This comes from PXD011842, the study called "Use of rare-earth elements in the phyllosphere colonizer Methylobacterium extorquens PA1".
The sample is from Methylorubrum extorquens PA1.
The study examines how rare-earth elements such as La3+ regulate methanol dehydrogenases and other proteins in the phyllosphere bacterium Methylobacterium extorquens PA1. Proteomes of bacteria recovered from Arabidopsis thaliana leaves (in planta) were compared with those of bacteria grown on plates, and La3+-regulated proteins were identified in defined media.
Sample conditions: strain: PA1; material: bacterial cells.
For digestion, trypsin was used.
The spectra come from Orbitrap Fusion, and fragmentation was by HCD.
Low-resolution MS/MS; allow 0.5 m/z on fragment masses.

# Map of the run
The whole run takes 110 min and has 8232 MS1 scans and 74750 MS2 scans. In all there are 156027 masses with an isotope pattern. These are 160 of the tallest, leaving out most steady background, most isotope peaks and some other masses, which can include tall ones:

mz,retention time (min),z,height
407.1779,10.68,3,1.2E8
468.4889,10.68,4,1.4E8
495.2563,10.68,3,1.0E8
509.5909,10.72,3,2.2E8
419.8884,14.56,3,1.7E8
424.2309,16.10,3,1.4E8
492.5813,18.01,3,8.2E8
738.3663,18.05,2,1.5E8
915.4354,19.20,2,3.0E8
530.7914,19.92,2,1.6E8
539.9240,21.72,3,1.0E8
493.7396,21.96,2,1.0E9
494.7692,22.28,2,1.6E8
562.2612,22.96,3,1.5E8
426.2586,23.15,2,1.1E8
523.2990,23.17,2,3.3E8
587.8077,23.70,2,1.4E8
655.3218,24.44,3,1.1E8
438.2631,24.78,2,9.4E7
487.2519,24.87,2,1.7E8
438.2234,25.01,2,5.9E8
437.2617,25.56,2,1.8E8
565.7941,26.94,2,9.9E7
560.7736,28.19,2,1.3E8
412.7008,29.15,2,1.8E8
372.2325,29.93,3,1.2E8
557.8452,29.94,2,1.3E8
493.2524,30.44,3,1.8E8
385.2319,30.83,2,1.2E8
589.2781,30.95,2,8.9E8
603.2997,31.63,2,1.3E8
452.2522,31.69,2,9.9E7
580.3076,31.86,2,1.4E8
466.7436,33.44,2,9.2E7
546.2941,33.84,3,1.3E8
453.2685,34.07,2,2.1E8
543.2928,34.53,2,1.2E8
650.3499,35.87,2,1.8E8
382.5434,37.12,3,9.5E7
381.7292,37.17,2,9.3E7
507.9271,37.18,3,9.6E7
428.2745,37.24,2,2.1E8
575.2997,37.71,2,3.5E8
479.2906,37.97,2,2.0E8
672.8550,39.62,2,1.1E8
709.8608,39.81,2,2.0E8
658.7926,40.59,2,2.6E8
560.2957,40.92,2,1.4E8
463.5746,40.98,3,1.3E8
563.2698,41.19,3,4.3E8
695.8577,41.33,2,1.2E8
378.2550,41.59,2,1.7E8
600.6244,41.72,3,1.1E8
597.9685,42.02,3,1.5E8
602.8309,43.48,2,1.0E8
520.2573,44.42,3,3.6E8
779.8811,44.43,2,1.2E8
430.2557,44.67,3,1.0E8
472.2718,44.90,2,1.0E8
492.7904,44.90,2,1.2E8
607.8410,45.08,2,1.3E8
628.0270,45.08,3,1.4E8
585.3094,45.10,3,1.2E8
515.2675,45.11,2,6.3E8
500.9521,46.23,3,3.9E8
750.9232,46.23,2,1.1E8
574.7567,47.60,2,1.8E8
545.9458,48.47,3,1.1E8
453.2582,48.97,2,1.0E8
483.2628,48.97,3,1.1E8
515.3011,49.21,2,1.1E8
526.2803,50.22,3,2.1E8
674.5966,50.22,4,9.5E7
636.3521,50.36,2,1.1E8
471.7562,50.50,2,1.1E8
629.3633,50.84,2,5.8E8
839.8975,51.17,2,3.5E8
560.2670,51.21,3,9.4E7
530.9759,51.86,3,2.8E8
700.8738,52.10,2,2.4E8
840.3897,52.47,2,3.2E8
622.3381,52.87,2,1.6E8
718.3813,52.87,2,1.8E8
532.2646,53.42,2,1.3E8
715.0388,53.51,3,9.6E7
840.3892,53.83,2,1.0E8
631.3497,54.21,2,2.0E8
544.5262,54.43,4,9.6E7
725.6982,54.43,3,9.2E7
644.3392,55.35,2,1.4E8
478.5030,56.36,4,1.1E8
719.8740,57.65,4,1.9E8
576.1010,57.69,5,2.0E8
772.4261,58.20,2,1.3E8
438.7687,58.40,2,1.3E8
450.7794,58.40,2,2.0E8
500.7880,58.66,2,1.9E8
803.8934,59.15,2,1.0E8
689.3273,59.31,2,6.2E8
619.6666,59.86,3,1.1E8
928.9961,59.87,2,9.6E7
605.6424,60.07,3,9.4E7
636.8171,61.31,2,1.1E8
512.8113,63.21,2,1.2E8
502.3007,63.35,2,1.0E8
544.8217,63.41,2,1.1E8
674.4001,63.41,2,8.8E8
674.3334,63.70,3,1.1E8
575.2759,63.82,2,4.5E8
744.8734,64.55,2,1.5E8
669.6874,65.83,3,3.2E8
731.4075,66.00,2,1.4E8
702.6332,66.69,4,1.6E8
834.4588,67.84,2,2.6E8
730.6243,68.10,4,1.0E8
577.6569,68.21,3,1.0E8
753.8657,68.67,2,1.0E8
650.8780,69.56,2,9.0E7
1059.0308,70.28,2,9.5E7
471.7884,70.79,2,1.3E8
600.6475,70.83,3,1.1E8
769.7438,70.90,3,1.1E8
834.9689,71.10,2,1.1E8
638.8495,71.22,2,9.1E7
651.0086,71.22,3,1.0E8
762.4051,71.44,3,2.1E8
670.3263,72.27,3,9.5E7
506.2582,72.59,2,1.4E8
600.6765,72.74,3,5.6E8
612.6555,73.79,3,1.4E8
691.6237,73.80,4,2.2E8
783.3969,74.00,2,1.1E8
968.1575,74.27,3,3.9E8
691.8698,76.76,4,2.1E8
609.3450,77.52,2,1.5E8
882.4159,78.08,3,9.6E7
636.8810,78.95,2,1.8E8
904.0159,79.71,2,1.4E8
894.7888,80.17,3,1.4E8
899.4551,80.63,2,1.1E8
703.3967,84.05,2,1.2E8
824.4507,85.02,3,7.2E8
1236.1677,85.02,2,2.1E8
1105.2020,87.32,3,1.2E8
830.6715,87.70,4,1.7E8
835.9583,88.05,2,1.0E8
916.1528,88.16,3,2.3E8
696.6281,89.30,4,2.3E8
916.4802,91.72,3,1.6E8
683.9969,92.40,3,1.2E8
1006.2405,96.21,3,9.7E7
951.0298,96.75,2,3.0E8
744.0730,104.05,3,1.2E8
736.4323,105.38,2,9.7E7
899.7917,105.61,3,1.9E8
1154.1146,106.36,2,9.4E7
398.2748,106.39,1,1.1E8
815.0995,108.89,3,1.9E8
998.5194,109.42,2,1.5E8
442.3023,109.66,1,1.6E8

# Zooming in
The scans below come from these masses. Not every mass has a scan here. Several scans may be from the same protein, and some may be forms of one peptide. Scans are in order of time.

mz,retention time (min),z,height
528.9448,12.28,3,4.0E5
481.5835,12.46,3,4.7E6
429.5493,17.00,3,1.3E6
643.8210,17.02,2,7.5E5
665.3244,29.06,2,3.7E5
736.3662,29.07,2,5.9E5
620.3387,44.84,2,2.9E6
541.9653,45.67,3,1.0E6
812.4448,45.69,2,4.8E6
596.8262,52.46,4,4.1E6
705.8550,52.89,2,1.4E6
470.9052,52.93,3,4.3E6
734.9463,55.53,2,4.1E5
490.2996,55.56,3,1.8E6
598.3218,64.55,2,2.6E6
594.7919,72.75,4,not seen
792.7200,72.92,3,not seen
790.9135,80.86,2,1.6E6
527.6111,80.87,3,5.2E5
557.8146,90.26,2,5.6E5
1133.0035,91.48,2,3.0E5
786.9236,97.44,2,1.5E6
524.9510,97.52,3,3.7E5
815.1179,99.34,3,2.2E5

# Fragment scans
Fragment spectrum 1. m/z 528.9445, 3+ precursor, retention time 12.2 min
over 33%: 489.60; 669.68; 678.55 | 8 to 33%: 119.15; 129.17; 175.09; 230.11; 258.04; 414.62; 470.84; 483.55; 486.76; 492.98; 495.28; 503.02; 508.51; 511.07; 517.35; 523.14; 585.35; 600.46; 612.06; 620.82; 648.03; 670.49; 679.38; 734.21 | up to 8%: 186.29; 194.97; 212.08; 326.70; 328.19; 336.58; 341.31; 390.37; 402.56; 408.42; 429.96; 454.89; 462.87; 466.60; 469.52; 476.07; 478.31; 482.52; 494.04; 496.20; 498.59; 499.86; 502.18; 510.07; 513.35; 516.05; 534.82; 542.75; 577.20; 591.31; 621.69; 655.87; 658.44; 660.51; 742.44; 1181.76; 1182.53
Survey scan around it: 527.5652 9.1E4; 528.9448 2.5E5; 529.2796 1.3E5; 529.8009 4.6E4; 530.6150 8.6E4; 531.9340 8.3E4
Proposed sequence: TQDATQGRPDIARR - 99%
Source protein: Guanylate kinase (gmk, A0A1S1P5K1, Methylorubrum extorquens)
Annotated peaks: y1+ = 175.09, y4++ = 258.04, y8++ = 470.84, y9++ = 534.82, y10++ = 585.35, y11++ = 620.82, y11+++ = 414.62, y12++ = 678.55, y13++ = 742.44, y13+++ = 495.28, b2+ = 230.11, b5+ = 517.35, b8++ = 429.96, b9++ = 478.31, y11-H2O++ = 612.06, y12-H2O++ = 669.68, b2-H2O+ = 212.08, b3-NH3+ = 328.19, precursor-H2O+++ = 523.14

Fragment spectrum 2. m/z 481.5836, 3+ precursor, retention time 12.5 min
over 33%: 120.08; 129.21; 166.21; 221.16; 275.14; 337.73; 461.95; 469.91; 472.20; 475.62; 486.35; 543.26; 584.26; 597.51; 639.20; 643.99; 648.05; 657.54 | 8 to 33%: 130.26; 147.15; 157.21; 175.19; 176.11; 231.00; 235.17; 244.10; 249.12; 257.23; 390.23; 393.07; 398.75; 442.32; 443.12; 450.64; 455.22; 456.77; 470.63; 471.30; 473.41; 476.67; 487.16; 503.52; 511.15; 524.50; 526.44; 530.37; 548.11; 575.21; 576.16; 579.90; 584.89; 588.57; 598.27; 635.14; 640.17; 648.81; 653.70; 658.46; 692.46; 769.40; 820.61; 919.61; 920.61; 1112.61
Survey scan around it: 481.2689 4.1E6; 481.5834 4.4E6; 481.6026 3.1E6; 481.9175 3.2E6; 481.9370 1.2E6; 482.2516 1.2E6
Proposed sequence: RAEDAPETIERR - 99%
Source protein: Guanylate kinase (gmk, A0A1S1P5K1, Methylorubrum extorquens)
Annotated peaks: y1+ = 175.19, y2++ = 166.21, y5++ = 337.73, y7++ = 450.64, y8++ = 486.35, y11++ = 643.99, b4+ = 472.20, b5+ = 543.26, b7+ = 769.40, b10+ = 1112.61, b11++ = 635.14, b4-NH3+ = 455.22, a1+ = 129.21, precursor-H2O+++ = 475.62

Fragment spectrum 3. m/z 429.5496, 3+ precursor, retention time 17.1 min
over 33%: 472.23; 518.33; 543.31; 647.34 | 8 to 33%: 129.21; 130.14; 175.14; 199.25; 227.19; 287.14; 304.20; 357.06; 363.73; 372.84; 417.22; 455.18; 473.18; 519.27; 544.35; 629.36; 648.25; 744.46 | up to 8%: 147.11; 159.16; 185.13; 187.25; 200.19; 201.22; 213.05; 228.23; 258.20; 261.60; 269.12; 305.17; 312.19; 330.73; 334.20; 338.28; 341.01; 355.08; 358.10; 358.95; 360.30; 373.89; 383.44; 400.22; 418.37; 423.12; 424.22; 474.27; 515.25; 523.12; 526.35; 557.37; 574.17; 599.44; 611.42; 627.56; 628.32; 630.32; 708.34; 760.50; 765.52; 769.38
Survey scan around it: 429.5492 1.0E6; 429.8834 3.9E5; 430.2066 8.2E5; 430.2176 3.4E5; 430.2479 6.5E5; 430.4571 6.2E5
Compared with scan 2, this peptide measures about 156.10 Da lighter. Shared peaks include scan 2's b4+, b5+, b7+ and y1+. Moved by the same mass, divided by the ion's charge: that scan's y7++ to 372.84 (y6++ here).
Proposed sequence: RAEDAPETIER - 99%
Source protein: Guanylate kinase (gmk, A0A1S1P5K1, Methylorubrum extorquens)
Annotated peaks: y1+ = 175.14, y2+ = 304.20, y3+ = 417.22, y4+ = 518.33, y5+ = 647.34, y6+ = 744.46, y6++ = 372.84, b3+ = 357.06, b4+ = 472.23, b5+ = 543.31, b7+ = 769.38, y2-NH3+ = 287.14, y5-H2O+ = 629.36, y6-H2O++ = 363.73, b4-NH3+ = 455.18, a1+ = 129.21, b3+ isotope = 358.10, y3+ isotope = 418.37, b4+ isotope = 473.18, y4+ isotope = 519.27, b5+ isotope = 544.35, y5+ isotope = 648.25

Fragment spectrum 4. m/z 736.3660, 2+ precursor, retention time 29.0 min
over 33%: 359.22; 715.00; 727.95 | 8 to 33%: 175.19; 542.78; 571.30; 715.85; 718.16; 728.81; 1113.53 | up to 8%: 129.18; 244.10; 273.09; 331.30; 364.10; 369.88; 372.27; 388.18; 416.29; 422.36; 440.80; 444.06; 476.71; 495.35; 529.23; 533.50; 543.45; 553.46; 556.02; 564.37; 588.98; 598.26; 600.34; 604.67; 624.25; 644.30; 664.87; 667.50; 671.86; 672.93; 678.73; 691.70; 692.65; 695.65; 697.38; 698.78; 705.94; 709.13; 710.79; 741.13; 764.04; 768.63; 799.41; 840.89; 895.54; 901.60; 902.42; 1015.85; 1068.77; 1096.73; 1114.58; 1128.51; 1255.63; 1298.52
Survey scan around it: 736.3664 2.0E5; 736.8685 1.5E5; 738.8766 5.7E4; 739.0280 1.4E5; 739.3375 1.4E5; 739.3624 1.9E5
Proposed sequence: [Carbamyl]-TQDATQGRPDIAR - 85%; another sequence or form - 15%
Source protein: Guanylate kinase (gmk, A0A1S1P5K1, Methylorubrum extorquens)
Annotated peaks: y1+ = 175.19, y3+ = 359.22, y5+ = 571.30, y10++ = 542.78, b2+ = 273.09, b3+ = 388.18, b8+ = 901.60, b10+ = 1113.53, y8-NH3+ = 895.54, b8+ isotope = 902.42, b10+ isotope = 1114.58

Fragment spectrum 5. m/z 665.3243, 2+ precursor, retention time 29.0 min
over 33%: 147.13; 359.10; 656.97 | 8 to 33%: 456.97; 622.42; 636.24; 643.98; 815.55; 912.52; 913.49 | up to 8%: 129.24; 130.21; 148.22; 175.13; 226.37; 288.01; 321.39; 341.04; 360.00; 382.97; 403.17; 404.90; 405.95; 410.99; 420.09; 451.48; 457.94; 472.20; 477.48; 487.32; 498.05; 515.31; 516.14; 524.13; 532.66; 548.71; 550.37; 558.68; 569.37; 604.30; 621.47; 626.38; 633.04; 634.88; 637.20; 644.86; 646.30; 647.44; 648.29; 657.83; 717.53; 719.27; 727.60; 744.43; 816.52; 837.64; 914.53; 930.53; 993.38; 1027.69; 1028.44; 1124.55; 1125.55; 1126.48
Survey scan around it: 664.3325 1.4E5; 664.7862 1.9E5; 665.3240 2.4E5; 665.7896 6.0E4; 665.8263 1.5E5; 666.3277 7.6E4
Compared with scan 3, the neutral mass is about 43.01 Da heavier. Shared peaks include scan 3's y1+, y5+ and y6+. Shifted by that mass: that scan's b4+ to 515.31.
Proposed sequence: [Carbamyl]-RAEDAPETIER - 80%; another sequence or form - 20%
Source protein: Guanylate kinase (gmk, A0A1S1P5K1, Methylorubrum extorquens), if the peptide is right
Annotated peaks: y1+ = 175.13, y5+ = 647.44, y6+ = 744.43, y7+ = 815.55, y8+ = 930.53, b4+ = 515.31, b8+ = 913.49, y8-H2O+ = 912.52, y8-H2O++ = 456.97, a4+ = 487.32, b4+ isotope = 516.14, y5+ isotope = 648.29, y7+ isotope = 816.52, b8+ isotope = 914.53

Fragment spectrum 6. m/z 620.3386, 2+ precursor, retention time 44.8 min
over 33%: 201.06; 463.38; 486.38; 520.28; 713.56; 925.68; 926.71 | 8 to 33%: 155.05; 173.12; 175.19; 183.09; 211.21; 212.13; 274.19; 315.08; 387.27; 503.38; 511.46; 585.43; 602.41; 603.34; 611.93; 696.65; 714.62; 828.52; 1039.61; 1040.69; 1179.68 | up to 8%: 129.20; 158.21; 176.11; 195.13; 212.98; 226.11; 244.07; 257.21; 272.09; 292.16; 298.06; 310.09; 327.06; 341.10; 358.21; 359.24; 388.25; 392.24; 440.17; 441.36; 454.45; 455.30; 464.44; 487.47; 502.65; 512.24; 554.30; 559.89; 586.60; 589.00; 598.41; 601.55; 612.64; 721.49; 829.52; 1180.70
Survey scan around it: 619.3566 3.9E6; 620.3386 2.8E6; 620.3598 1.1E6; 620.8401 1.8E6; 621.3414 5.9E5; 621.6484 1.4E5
Proposed sequence: AENPDQVVLVR - 99%
Source protein: Protein TolR (tolR, A0AAX3WMH1, Methylorubrum extorquens)
Annotated peaks: y1+ = 175.19, y2+ = 274.19, y3+ = 387.27, y4+ = 486.38, y5+ = 585.43, y6+ = 713.56, y7+ = 828.52, y8+ = 925.68, y8++ = 463.38, y9+ = 1039.61, y9++ = 520.28, b2+ = 201.06, b3+ = 315.08, y1-NH3+ = 158.21, y2-NH3+ = 257.21, y9-H2O++ = 511.46, b2-H2O+ = 183.09, b3-NH3+ = 298.06, a2+ = 173.12, y3+ isotope = 388.25, y4+ isotope = 487.47, y5+ isotope = 586.60, y6+ isotope = 714.62, y7+ isotope = 829.52, y8+ isotope = 926.71, y9+ isotope = 1040.69

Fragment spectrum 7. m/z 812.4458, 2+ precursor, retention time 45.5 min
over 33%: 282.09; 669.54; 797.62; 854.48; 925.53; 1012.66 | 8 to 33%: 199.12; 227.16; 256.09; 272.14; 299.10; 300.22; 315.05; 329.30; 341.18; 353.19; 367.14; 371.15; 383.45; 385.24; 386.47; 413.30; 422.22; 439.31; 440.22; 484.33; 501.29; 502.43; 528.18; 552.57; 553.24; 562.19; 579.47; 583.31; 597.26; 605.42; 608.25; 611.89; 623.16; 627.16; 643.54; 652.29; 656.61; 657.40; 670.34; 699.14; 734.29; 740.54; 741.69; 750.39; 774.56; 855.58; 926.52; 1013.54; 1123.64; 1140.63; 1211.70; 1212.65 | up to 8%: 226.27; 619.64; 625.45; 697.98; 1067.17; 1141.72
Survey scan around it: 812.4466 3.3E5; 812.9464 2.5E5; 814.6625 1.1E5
Proposed sequence: VSLIAQSAGGAPAAGTPR - 99%
Source protein: Protein TolR (tolR, A0AAX3WMH1, Methylorubrum extorquens)
Annotated peaks: y2+ = 272.14, y5+ = 501.29, y7+ = 669.54, y8+ = 740.54, y9+ = 797.62, y10+ = 854.48, y11+ = 925.53, y12+ = 1012.66, y13+ = 1140.63, y14+ = 1211.70, b3+ = 300.22, b4+ = 413.30, b5+ = 484.33, b13+ = 1123.64, b3-H2O+ = 282.09, a4+ = 385.24, y8+ isotope = 741.69, y10+ isotope = 855.58, y11+ isotope = 926.52, y12+ isotope = 1013.54, y13+ isotope = 1141.72, y14+ isotope = 1212.65

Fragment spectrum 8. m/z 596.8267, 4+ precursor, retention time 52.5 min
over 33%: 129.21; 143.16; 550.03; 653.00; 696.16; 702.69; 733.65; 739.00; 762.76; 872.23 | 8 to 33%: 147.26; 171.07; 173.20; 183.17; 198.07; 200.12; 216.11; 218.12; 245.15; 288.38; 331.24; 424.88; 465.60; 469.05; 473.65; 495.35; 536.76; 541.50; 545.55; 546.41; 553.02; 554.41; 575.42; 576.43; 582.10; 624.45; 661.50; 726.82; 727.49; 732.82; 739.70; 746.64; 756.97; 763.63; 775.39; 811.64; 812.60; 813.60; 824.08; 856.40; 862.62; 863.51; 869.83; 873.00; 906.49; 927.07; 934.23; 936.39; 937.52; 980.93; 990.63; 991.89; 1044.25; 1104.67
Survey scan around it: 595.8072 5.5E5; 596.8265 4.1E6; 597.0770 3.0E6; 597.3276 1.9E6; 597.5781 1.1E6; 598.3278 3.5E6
Proposed sequence: VAQSQKPLEVSIDKDGNPFIAK - 99%
Source protein: Protein TolR (tolR, A0AAX3WMH1, Methylorubrum extorquens)
Annotated peaks: y1+ = 147.26, y2+ = 218.12, y3+ = 331.24, y5+ = 575.42, y5++ = 288.38, y9++ = 495.35, y10+ = 1104.67, y10++ = 553.02, y12++ = 653.00, y13++ = 702.69, y16++ = 872.23, y17++ = 936.39, y19+++ = 696.16, y20+++ = 739.00, b2+ = 171.07, y1-H2O+ = 129.21, y2-H2O+ = 200.12, a2+ = 143.16, y17+++ or b6-H2O+ = 624.45, b14++ or y21+++ = 762.76

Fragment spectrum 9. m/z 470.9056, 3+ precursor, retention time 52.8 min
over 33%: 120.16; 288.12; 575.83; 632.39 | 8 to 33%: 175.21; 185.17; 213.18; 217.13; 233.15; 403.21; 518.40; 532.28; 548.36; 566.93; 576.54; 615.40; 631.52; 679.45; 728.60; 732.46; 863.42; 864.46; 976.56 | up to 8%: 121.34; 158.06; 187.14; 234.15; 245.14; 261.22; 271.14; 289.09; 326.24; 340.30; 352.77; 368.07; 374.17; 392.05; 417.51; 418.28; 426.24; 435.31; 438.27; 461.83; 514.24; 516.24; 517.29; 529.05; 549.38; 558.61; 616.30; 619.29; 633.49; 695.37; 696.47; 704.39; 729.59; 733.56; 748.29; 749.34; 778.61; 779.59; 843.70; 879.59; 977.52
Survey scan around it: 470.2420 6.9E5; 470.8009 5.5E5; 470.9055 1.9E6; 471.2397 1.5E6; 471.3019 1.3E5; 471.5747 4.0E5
Proposed sequence: FIDREAFEDLR - 99%
Source protein: Guanylate kinase (gmk, A0A1S1P5K1, Methylorubrum extorquens)
Annotated peaks: y1+ = 175.21, y2+ = 288.12, y3+ = 403.21, y5+ = 679.45, y8++ = 518.40, y9++ = 575.83, y10++ = 632.39, b2+ = 261.22, b6+ = 732.46, y1-NH3+ = 158.06, y2-NH3+ = 271.14, y9-H2O++ = 566.93, a2+ = 233.15, y4+ or b4+ = 532.28, immonium F = 120.16, b6+ isotope = 733.56

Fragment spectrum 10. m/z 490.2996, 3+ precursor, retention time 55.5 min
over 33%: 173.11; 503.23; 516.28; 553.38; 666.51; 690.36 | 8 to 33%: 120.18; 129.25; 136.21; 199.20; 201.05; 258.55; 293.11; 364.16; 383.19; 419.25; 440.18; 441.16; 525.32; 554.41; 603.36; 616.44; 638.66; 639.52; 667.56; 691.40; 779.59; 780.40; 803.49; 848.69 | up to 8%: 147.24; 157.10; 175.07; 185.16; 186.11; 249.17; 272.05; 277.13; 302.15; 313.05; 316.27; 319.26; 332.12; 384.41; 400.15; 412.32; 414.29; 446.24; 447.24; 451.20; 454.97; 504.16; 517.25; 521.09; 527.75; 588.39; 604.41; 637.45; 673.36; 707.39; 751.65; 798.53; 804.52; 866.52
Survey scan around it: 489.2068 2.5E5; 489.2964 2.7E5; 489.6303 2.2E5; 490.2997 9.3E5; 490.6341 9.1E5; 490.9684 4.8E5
Proposed sequence: RGLILILSSPSGAGK - 99%
Source protein: Guanylate kinase (gmk, A0A1S1P5K1, Methylorubrum extorquens)
Annotated peaks: y1+ = 147.24, y4+ = 332.12, y5+ = 419.25, y6+ = 516.28, y7+ = 603.36, y7++ = 302.15, y8+ = 690.36, y9+ = 803.49, b4+ = 440.18, b5+ = 553.38, b6+ = 666.51, b7+ = 779.59, b8+ = 866.52, y8-NH3+ = 673.36, a4+ = 412.32, b4+ isotope = 441.16, y6+ isotope = 517.25, b5+ isotope = 554.41, y7+ isotope = 604.41, b6+ isotope = 667.56, y8+ isotope = 691.40, b7+ isotope = 780.40, y9+ isotope = 804.52

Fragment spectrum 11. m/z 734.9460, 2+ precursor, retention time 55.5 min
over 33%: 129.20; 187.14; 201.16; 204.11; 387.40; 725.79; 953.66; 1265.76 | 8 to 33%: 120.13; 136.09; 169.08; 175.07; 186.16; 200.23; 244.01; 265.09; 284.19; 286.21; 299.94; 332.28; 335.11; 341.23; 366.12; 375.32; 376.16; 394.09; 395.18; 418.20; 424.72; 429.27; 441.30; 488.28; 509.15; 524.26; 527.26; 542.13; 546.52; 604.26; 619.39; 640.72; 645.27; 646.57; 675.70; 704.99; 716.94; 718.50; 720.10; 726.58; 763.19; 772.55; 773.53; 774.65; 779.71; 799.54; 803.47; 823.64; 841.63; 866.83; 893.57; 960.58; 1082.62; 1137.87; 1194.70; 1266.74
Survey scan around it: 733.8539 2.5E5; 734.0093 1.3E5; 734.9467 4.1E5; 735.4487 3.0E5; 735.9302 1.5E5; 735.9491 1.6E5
The same neutral mass as scan 10, in a different charge state and at about the same time. Shared peaks include scan 10's b7+, y4+ and y9+.
Proposed sequence: RGLILILSSPSGAGK - 99%
Source protein: Guanylate kinase (gmk, A0A1S1P5K1, Methylorubrum extorquens)
Annotated peaks: y2+ = 204.11, y4+ = 332.28, y9+ = 803.47, b7+ = 779.71, b9+ = 953.66, b11+ = 1137.87, b12+ = 1194.70, b13+ = 1265.76, y2-NH3+ = 187.14, a1+ = 129.20, a2+ or y2-H2O+ = 186.16, precursor-H2O++ = 725.79, b13+ isotope = 1266.74

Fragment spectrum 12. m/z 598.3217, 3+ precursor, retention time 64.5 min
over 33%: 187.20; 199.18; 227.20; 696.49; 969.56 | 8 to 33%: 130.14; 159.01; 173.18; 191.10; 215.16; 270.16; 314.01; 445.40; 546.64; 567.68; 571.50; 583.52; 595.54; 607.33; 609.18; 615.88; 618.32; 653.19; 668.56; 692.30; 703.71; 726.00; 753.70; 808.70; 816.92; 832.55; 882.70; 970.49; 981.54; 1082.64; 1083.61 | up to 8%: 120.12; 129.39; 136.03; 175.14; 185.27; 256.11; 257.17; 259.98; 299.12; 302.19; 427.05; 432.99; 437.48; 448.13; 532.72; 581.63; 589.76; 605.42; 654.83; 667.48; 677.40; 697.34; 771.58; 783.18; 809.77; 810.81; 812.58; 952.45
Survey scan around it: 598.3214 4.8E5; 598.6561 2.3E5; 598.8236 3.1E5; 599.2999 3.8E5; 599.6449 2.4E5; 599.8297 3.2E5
Proposed sequence: unidentified

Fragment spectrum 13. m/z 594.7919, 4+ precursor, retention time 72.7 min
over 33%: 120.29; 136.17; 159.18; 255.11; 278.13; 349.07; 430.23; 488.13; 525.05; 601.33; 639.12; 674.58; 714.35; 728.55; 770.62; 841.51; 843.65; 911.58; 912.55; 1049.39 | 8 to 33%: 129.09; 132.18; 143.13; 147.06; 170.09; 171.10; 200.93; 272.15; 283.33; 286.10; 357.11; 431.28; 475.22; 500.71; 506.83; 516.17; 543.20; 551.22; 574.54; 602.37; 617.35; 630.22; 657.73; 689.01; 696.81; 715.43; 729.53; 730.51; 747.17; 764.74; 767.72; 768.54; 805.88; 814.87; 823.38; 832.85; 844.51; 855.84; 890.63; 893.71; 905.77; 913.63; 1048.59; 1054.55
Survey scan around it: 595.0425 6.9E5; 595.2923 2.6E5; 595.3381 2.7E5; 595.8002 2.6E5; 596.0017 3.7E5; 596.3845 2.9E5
Proposed sequence: TRDDLLEWAEVHGNFYGTPR - 99%
Source protein: Guanylate kinase (gmk, A0A1S1P5K1, Methylorubrum extorquens)
Annotated peaks: y2+ = 272.15, y4+ = 430.23, y8+ = 911.58, y9+ = 1048.59, y9++ = 525.05, y10++ = 574.54, y11++ = 639.12, y12++ = 674.58, y13++ = 767.72, b4+ = 488.13, b5+ = 601.33, b6+ = 714.35, immonium F = 120.29, immonium Y = 136.17, immonium W = 159.18, y4+ isotope = 431.28, b5+ isotope = 602.37

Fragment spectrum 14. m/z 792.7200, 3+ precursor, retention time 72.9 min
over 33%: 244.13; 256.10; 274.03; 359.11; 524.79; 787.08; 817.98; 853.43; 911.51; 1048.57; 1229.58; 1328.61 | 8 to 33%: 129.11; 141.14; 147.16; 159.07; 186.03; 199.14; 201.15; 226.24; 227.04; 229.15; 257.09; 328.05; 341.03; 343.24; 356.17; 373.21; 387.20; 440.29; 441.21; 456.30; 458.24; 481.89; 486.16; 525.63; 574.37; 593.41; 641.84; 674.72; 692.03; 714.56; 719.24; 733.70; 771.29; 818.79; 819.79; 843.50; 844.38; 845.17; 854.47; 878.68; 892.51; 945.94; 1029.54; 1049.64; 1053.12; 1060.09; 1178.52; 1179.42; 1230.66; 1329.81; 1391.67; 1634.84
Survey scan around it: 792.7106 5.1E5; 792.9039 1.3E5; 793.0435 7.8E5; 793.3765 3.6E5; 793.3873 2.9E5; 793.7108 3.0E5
The same neutral mass as scan 13, in a different charge state and at about the same time. The peaks in common include that scan's b6+, y8+, y9+, y9++, y10++ and y12++.
Proposed sequence: TRDDLLEWAEVHGNFYGTPR - 99%
Source protein: Guanylate kinase (gmk, A0A1S1P5K1, Methylorubrum extorquens)
Annotated peaks: y5+ = 593.41, y7+ = 854.47, y8+ = 911.51, y8++ = 456.30, y9+ = 1048.57, y9++ = 524.79, y10++ = 574.37, y12++ = 674.72, y18++ = 1060.09, b6+ = 714.56, b7+ = 843.50, b8+ = 1029.54, b10+ = 1229.58, b11+ = 1328.61, b12++ = 733.70, b15++ = 892.51, b18++ = 1053.12, b3-NH3+ or y3-NH3+ = 356.17, b3+ or y3+ = 373.21, precursor-H2O+++ = 787.08, immonium W = 159.07, b7+ isotope = 844.38, y9+ isotope = 1049.64, b10+ isotope = 1230.66, b11+ isotope = 1329.81

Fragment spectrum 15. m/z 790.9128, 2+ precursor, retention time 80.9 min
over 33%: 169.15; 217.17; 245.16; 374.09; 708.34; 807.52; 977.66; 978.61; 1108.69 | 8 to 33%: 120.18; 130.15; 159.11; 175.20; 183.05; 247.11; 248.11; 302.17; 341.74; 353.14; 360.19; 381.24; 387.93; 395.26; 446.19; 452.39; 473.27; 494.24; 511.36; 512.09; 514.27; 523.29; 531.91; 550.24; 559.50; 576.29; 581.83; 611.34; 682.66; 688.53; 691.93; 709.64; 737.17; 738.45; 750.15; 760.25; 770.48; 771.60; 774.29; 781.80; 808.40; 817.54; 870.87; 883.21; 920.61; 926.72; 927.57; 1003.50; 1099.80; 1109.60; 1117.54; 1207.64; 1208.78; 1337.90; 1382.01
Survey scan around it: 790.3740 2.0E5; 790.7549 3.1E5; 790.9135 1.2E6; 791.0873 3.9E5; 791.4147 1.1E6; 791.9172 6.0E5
Proposed sequence: IMEVMGLVGQAGFTK - 99%
Source protein: Protein TolR (tolR, A0AAX3WMH1, Methylorubrum extorquens)
Annotated peaks: y2+ = 248.11, y3+ = 395.26, y4+ = 452.39, y5+ = 523.29, y7+ = 708.34, y8+ = 807.52, y9+ = 920.61, y10+ = 977.66, y11+ = 1108.69, y12+ = 1207.64, b2+ = 245.16, b3+ = 374.09, b4+ = 473.27, b7+ = 774.29, y1-NH3+ = 130.15, a2+ = 217.17, a5+ = 576.29, precursor-H2O++ = 781.80, immonium F = 120.18, y8+ isotope = 808.40, y10+ isotope = 978.61, y11+ isotope = 1109.60, y12+ isotope = 1208.78

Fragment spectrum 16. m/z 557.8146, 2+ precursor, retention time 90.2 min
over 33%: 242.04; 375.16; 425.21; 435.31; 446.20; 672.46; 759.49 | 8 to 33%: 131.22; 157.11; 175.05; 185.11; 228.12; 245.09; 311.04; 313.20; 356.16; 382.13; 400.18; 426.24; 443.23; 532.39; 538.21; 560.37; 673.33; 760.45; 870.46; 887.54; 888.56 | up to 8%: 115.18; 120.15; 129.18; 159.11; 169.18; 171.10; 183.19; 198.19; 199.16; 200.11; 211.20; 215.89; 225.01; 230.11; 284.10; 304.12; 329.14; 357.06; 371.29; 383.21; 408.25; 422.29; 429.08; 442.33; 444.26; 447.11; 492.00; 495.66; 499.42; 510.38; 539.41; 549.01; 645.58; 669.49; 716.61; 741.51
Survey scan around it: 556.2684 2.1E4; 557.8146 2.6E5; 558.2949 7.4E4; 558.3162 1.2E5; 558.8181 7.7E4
Proposed sequence: [Carbamyl]-ALQSILAAER - 85%; another sequence or form - 15%
Source protein: Guanylate kinase (gmk, A0A1S1P5K1, Methylorubrum extorquens)
Annotated peaks: y1+ = 175.05, y2+ = 304.12, y3+ = 375.16, y4+ = 446.20, y6+ = 672.46, y7+ = 759.49, y8+ = 887.54, b1+ = 115.18, b2+ = 228.12, b3+ = 356.16, b4+ = 443.23, b6+ = 669.49, y1-H2O+ = 157.11, y7-H2O+ = 741.51, y8-NH3+ = 870.46, b4-H2O+ = 425.21, b5-H2O+ = 538.21, b3+ isotope = 357.06, y4+ isotope = 447.11, y6+ isotope = 673.33, y7+ isotope = 760.45, y8+ isotope = 888.56

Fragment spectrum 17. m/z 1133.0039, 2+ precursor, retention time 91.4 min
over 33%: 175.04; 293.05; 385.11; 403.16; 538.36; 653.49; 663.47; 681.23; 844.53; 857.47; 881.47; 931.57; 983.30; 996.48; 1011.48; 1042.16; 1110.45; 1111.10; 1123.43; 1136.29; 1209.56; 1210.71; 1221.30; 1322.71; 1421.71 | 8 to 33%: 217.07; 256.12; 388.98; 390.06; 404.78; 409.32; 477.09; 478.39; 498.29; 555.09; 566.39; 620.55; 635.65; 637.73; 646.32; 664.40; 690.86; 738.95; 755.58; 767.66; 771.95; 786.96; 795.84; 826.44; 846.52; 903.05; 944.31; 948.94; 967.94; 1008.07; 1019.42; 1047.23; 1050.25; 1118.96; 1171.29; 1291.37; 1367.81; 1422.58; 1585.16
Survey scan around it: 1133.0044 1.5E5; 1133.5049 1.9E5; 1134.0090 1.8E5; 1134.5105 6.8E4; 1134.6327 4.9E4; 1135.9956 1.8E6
Proposed sequence: WSEYDYVIVNDDLDESFR - 99%
Source protein: Guanylate kinase (gmk, A0A1S1P5K1, Methylorubrum extorquens)
Annotated peaks: y1+ = 175.04, y3+ = 409.32, y4+ = 538.36, y5+ = 653.49, y7+ = 881.47, y8+ = 996.48, y9+ = 1110.45, y10+ = 1209.56, y11+ = 1322.71, y12+ = 1421.71, b3+ = 403.16, b4+ = 566.39, b5+ = 681.23, b6+ = 844.53, b2-H2O+ = 256.12, b3-H2O+ = 385.11, b6-H2O+ = 826.44, y10+ isotope = 1210.71, y12+ isotope = 1422.58

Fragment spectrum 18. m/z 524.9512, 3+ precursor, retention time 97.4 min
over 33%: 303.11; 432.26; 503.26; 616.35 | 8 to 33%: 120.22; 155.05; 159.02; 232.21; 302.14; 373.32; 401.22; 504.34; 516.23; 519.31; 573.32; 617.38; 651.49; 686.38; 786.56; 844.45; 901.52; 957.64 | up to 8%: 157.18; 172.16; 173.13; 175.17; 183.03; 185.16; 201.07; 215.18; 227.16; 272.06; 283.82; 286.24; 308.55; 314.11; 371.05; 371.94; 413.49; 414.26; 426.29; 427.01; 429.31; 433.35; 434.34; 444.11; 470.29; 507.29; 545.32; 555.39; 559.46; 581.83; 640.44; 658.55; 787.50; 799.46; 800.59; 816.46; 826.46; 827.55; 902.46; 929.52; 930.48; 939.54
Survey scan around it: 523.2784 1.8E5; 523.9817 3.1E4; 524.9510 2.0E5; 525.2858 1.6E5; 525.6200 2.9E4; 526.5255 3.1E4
Proposed sequence: TGLPGFVDGLLAEAGR - 99%
Source protein: Guanylate kinase (gmk, A0A1S1P5K1, Methylorubrum extorquens)
Annotated peaks: y1+ = 175.17, y2+ = 232.21, y3+ = 303.11, y4+ = 432.26, y5+ = 503.26, y6+ = 616.35, y8+ = 786.56, y9+ = 901.52, y13++ = 651.49, b2+ = 159.02, b5+ = 426.29, b6+ = 573.32, b9+ = 844.45, b10+ = 957.64, y1-H2O+ = 157.18, y2-NH3+ = 215.18, b6-H2O+ = 555.39, b9-H2O+ = 826.46, b10-H2O+ = 939.54, precursor-H2O+++ = 519.31, immonium F = 120.22, y4+ isotope = 433.35, y5+ isotope = 504.34, y6+ isotope = 617.38, b9-H2O+ isotope = 827.55, y9+ isotope = 902.46

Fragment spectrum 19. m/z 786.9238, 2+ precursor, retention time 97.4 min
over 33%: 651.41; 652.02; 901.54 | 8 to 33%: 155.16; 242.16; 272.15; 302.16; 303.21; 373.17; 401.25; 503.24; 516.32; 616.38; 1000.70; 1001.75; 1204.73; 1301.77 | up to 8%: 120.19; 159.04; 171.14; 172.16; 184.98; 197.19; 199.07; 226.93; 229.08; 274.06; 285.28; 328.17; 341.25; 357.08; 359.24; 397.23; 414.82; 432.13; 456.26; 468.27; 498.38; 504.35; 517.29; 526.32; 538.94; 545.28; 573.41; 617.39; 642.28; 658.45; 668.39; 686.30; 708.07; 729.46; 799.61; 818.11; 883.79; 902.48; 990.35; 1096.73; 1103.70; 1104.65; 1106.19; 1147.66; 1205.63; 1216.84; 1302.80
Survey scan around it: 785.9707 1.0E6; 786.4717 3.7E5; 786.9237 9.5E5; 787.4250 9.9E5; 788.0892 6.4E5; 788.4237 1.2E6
The same neutral mass as scan 18, in a different charge state and at about the same time. The peaks in common include scan 18's b2+, b6+, y3+, y4+, y5+, y6+, y9+ and y13++.
Proposed sequence: TGLPGFVDGLLAEAGR - 99%
Source protein: Guanylate kinase (gmk, A0A1S1P5K1, Methylorubrum extorquens)
Annotated peaks: y3+ = 303.21, y4+ = 432.13, y5+ = 503.24, y6+ = 616.38, y7+ = 729.46, y9+ = 901.54, y10+ = 1000.70, y11+ = 1147.66, y12+ = 1204.73, y13+ = 1301.77, y13++ = 651.41, y14++ = 708.07, b2+ = 159.04, b3+ = 272.15, b6+ = 573.41, y3-H2O+ = 285.28, a4+ = 341.25, a6+ = 545.28, immonium F = 120.19, y5+ isotope = 504.35, y6+ isotope = 617.39, y9+ isotope = 902.48, y10+ isotope = 1001.75, y12+ isotope = 1205.63, y13+ isotope = 1302.80

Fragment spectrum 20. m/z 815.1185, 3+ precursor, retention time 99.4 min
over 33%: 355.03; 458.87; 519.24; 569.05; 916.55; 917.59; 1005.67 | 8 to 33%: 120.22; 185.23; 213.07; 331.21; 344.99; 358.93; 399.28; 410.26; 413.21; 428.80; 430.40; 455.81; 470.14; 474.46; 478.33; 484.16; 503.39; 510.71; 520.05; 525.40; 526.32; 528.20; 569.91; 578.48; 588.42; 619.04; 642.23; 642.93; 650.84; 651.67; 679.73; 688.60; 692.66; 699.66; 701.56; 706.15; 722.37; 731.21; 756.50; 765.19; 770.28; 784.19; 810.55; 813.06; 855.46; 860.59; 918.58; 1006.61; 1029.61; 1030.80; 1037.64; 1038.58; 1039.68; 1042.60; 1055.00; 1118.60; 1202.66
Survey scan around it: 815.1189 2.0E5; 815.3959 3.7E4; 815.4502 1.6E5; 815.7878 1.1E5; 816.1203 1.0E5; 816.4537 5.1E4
Proposed sequence: QRLQDDVVTVFILPPSFAELR - 90%
Source protein: Guanylate kinase (gmk, A0A1S1P5K1, Methylorubrum extorquens)
Annotated peaks: y6+ = 722.37, y7++ = 410.26, y8+ = 916.55, y8++ = 458.87, y9+ = 1029.61, b6+ = 756.50, b7+ = 855.46, b9++ = 528.20, b11++ = 651.67, b14++ = 813.06, y3-H2O+ = 399.28, b9-H2O+ = 1037.64, b10-H2O++ = 569.05, immonium F = 120.22, y8+ isotope = 917.59

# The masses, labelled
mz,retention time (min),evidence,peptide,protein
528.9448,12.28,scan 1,TQDATQGRPDIARR,gmk
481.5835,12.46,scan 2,RAEDAPETIERR,gmk
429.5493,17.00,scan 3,RAEDAPETIER,gmk
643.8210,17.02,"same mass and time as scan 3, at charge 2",RAEDAPETIER,gmk
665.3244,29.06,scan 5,[Carbamyl]-RAEDAPETIER (uncertain),"gmk, if the peptide is right"
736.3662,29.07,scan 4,[Carbamyl]-TQDATQGRPDIAR,gmk
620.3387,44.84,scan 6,AENPDQVVLVR,tolR
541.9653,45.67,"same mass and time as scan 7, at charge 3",VSLIAQSAGGAPAAGTPR,tolR
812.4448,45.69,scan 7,VSLIAQSAGGAPAAGTPR,tolR
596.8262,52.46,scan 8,VAQSQKPLEVSIDKDGNPFIAK,tolR
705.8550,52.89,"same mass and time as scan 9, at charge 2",FIDREAFEDLR,gmk
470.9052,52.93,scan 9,FIDREAFEDLR,gmk
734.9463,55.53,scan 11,RGLILILSSPSGAGK,gmk
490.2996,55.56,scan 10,RGLILILSSPSGAGK,gmk
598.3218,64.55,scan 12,unknown,-
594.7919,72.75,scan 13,TRDDLLEWAEVHGNFYGTPR,gmk
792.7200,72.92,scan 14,TRDDLLEWAEVHGNFYGTPR,gmk
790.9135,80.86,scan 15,IMEVMGLVGQAGFTK,tolR
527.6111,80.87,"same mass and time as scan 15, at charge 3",IMEVMGLVGQAGFTK,tolR
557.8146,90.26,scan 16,[Carbamyl]-ALQSILAAER,gmk
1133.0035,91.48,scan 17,WSEYDYVIVNDDLDESFR,gmk
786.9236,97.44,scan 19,TGLPGFVDGLLAEAGR,gmk
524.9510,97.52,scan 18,TGLPGFVDGLLAEAGR,gmk
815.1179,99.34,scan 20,QRLQDDVVTVFILPPSFAELR,gmk

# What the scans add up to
- Scans 1, 2, 3, 4, 9, 10, 11, 13, 14, 16, 17, 18, 19 and 20: 11 peptides of Guanylate kinase (gmk, A0A1S1P5K1, Methylorubrum extorquens). These scans cover residues 2-29, 67-97, 124-144, 150-161, 172-199 and 206-221 of its 223 residues. Scan 5 may belong here too.
- Scans 6, 7, 8 and 15: 4 peptides of Protein TolR (tolR, A0AAX3WMH1, Methylorubrum extorquens). These scans cover residues 63-84, 101-111 and 121-153 of its 153 residues.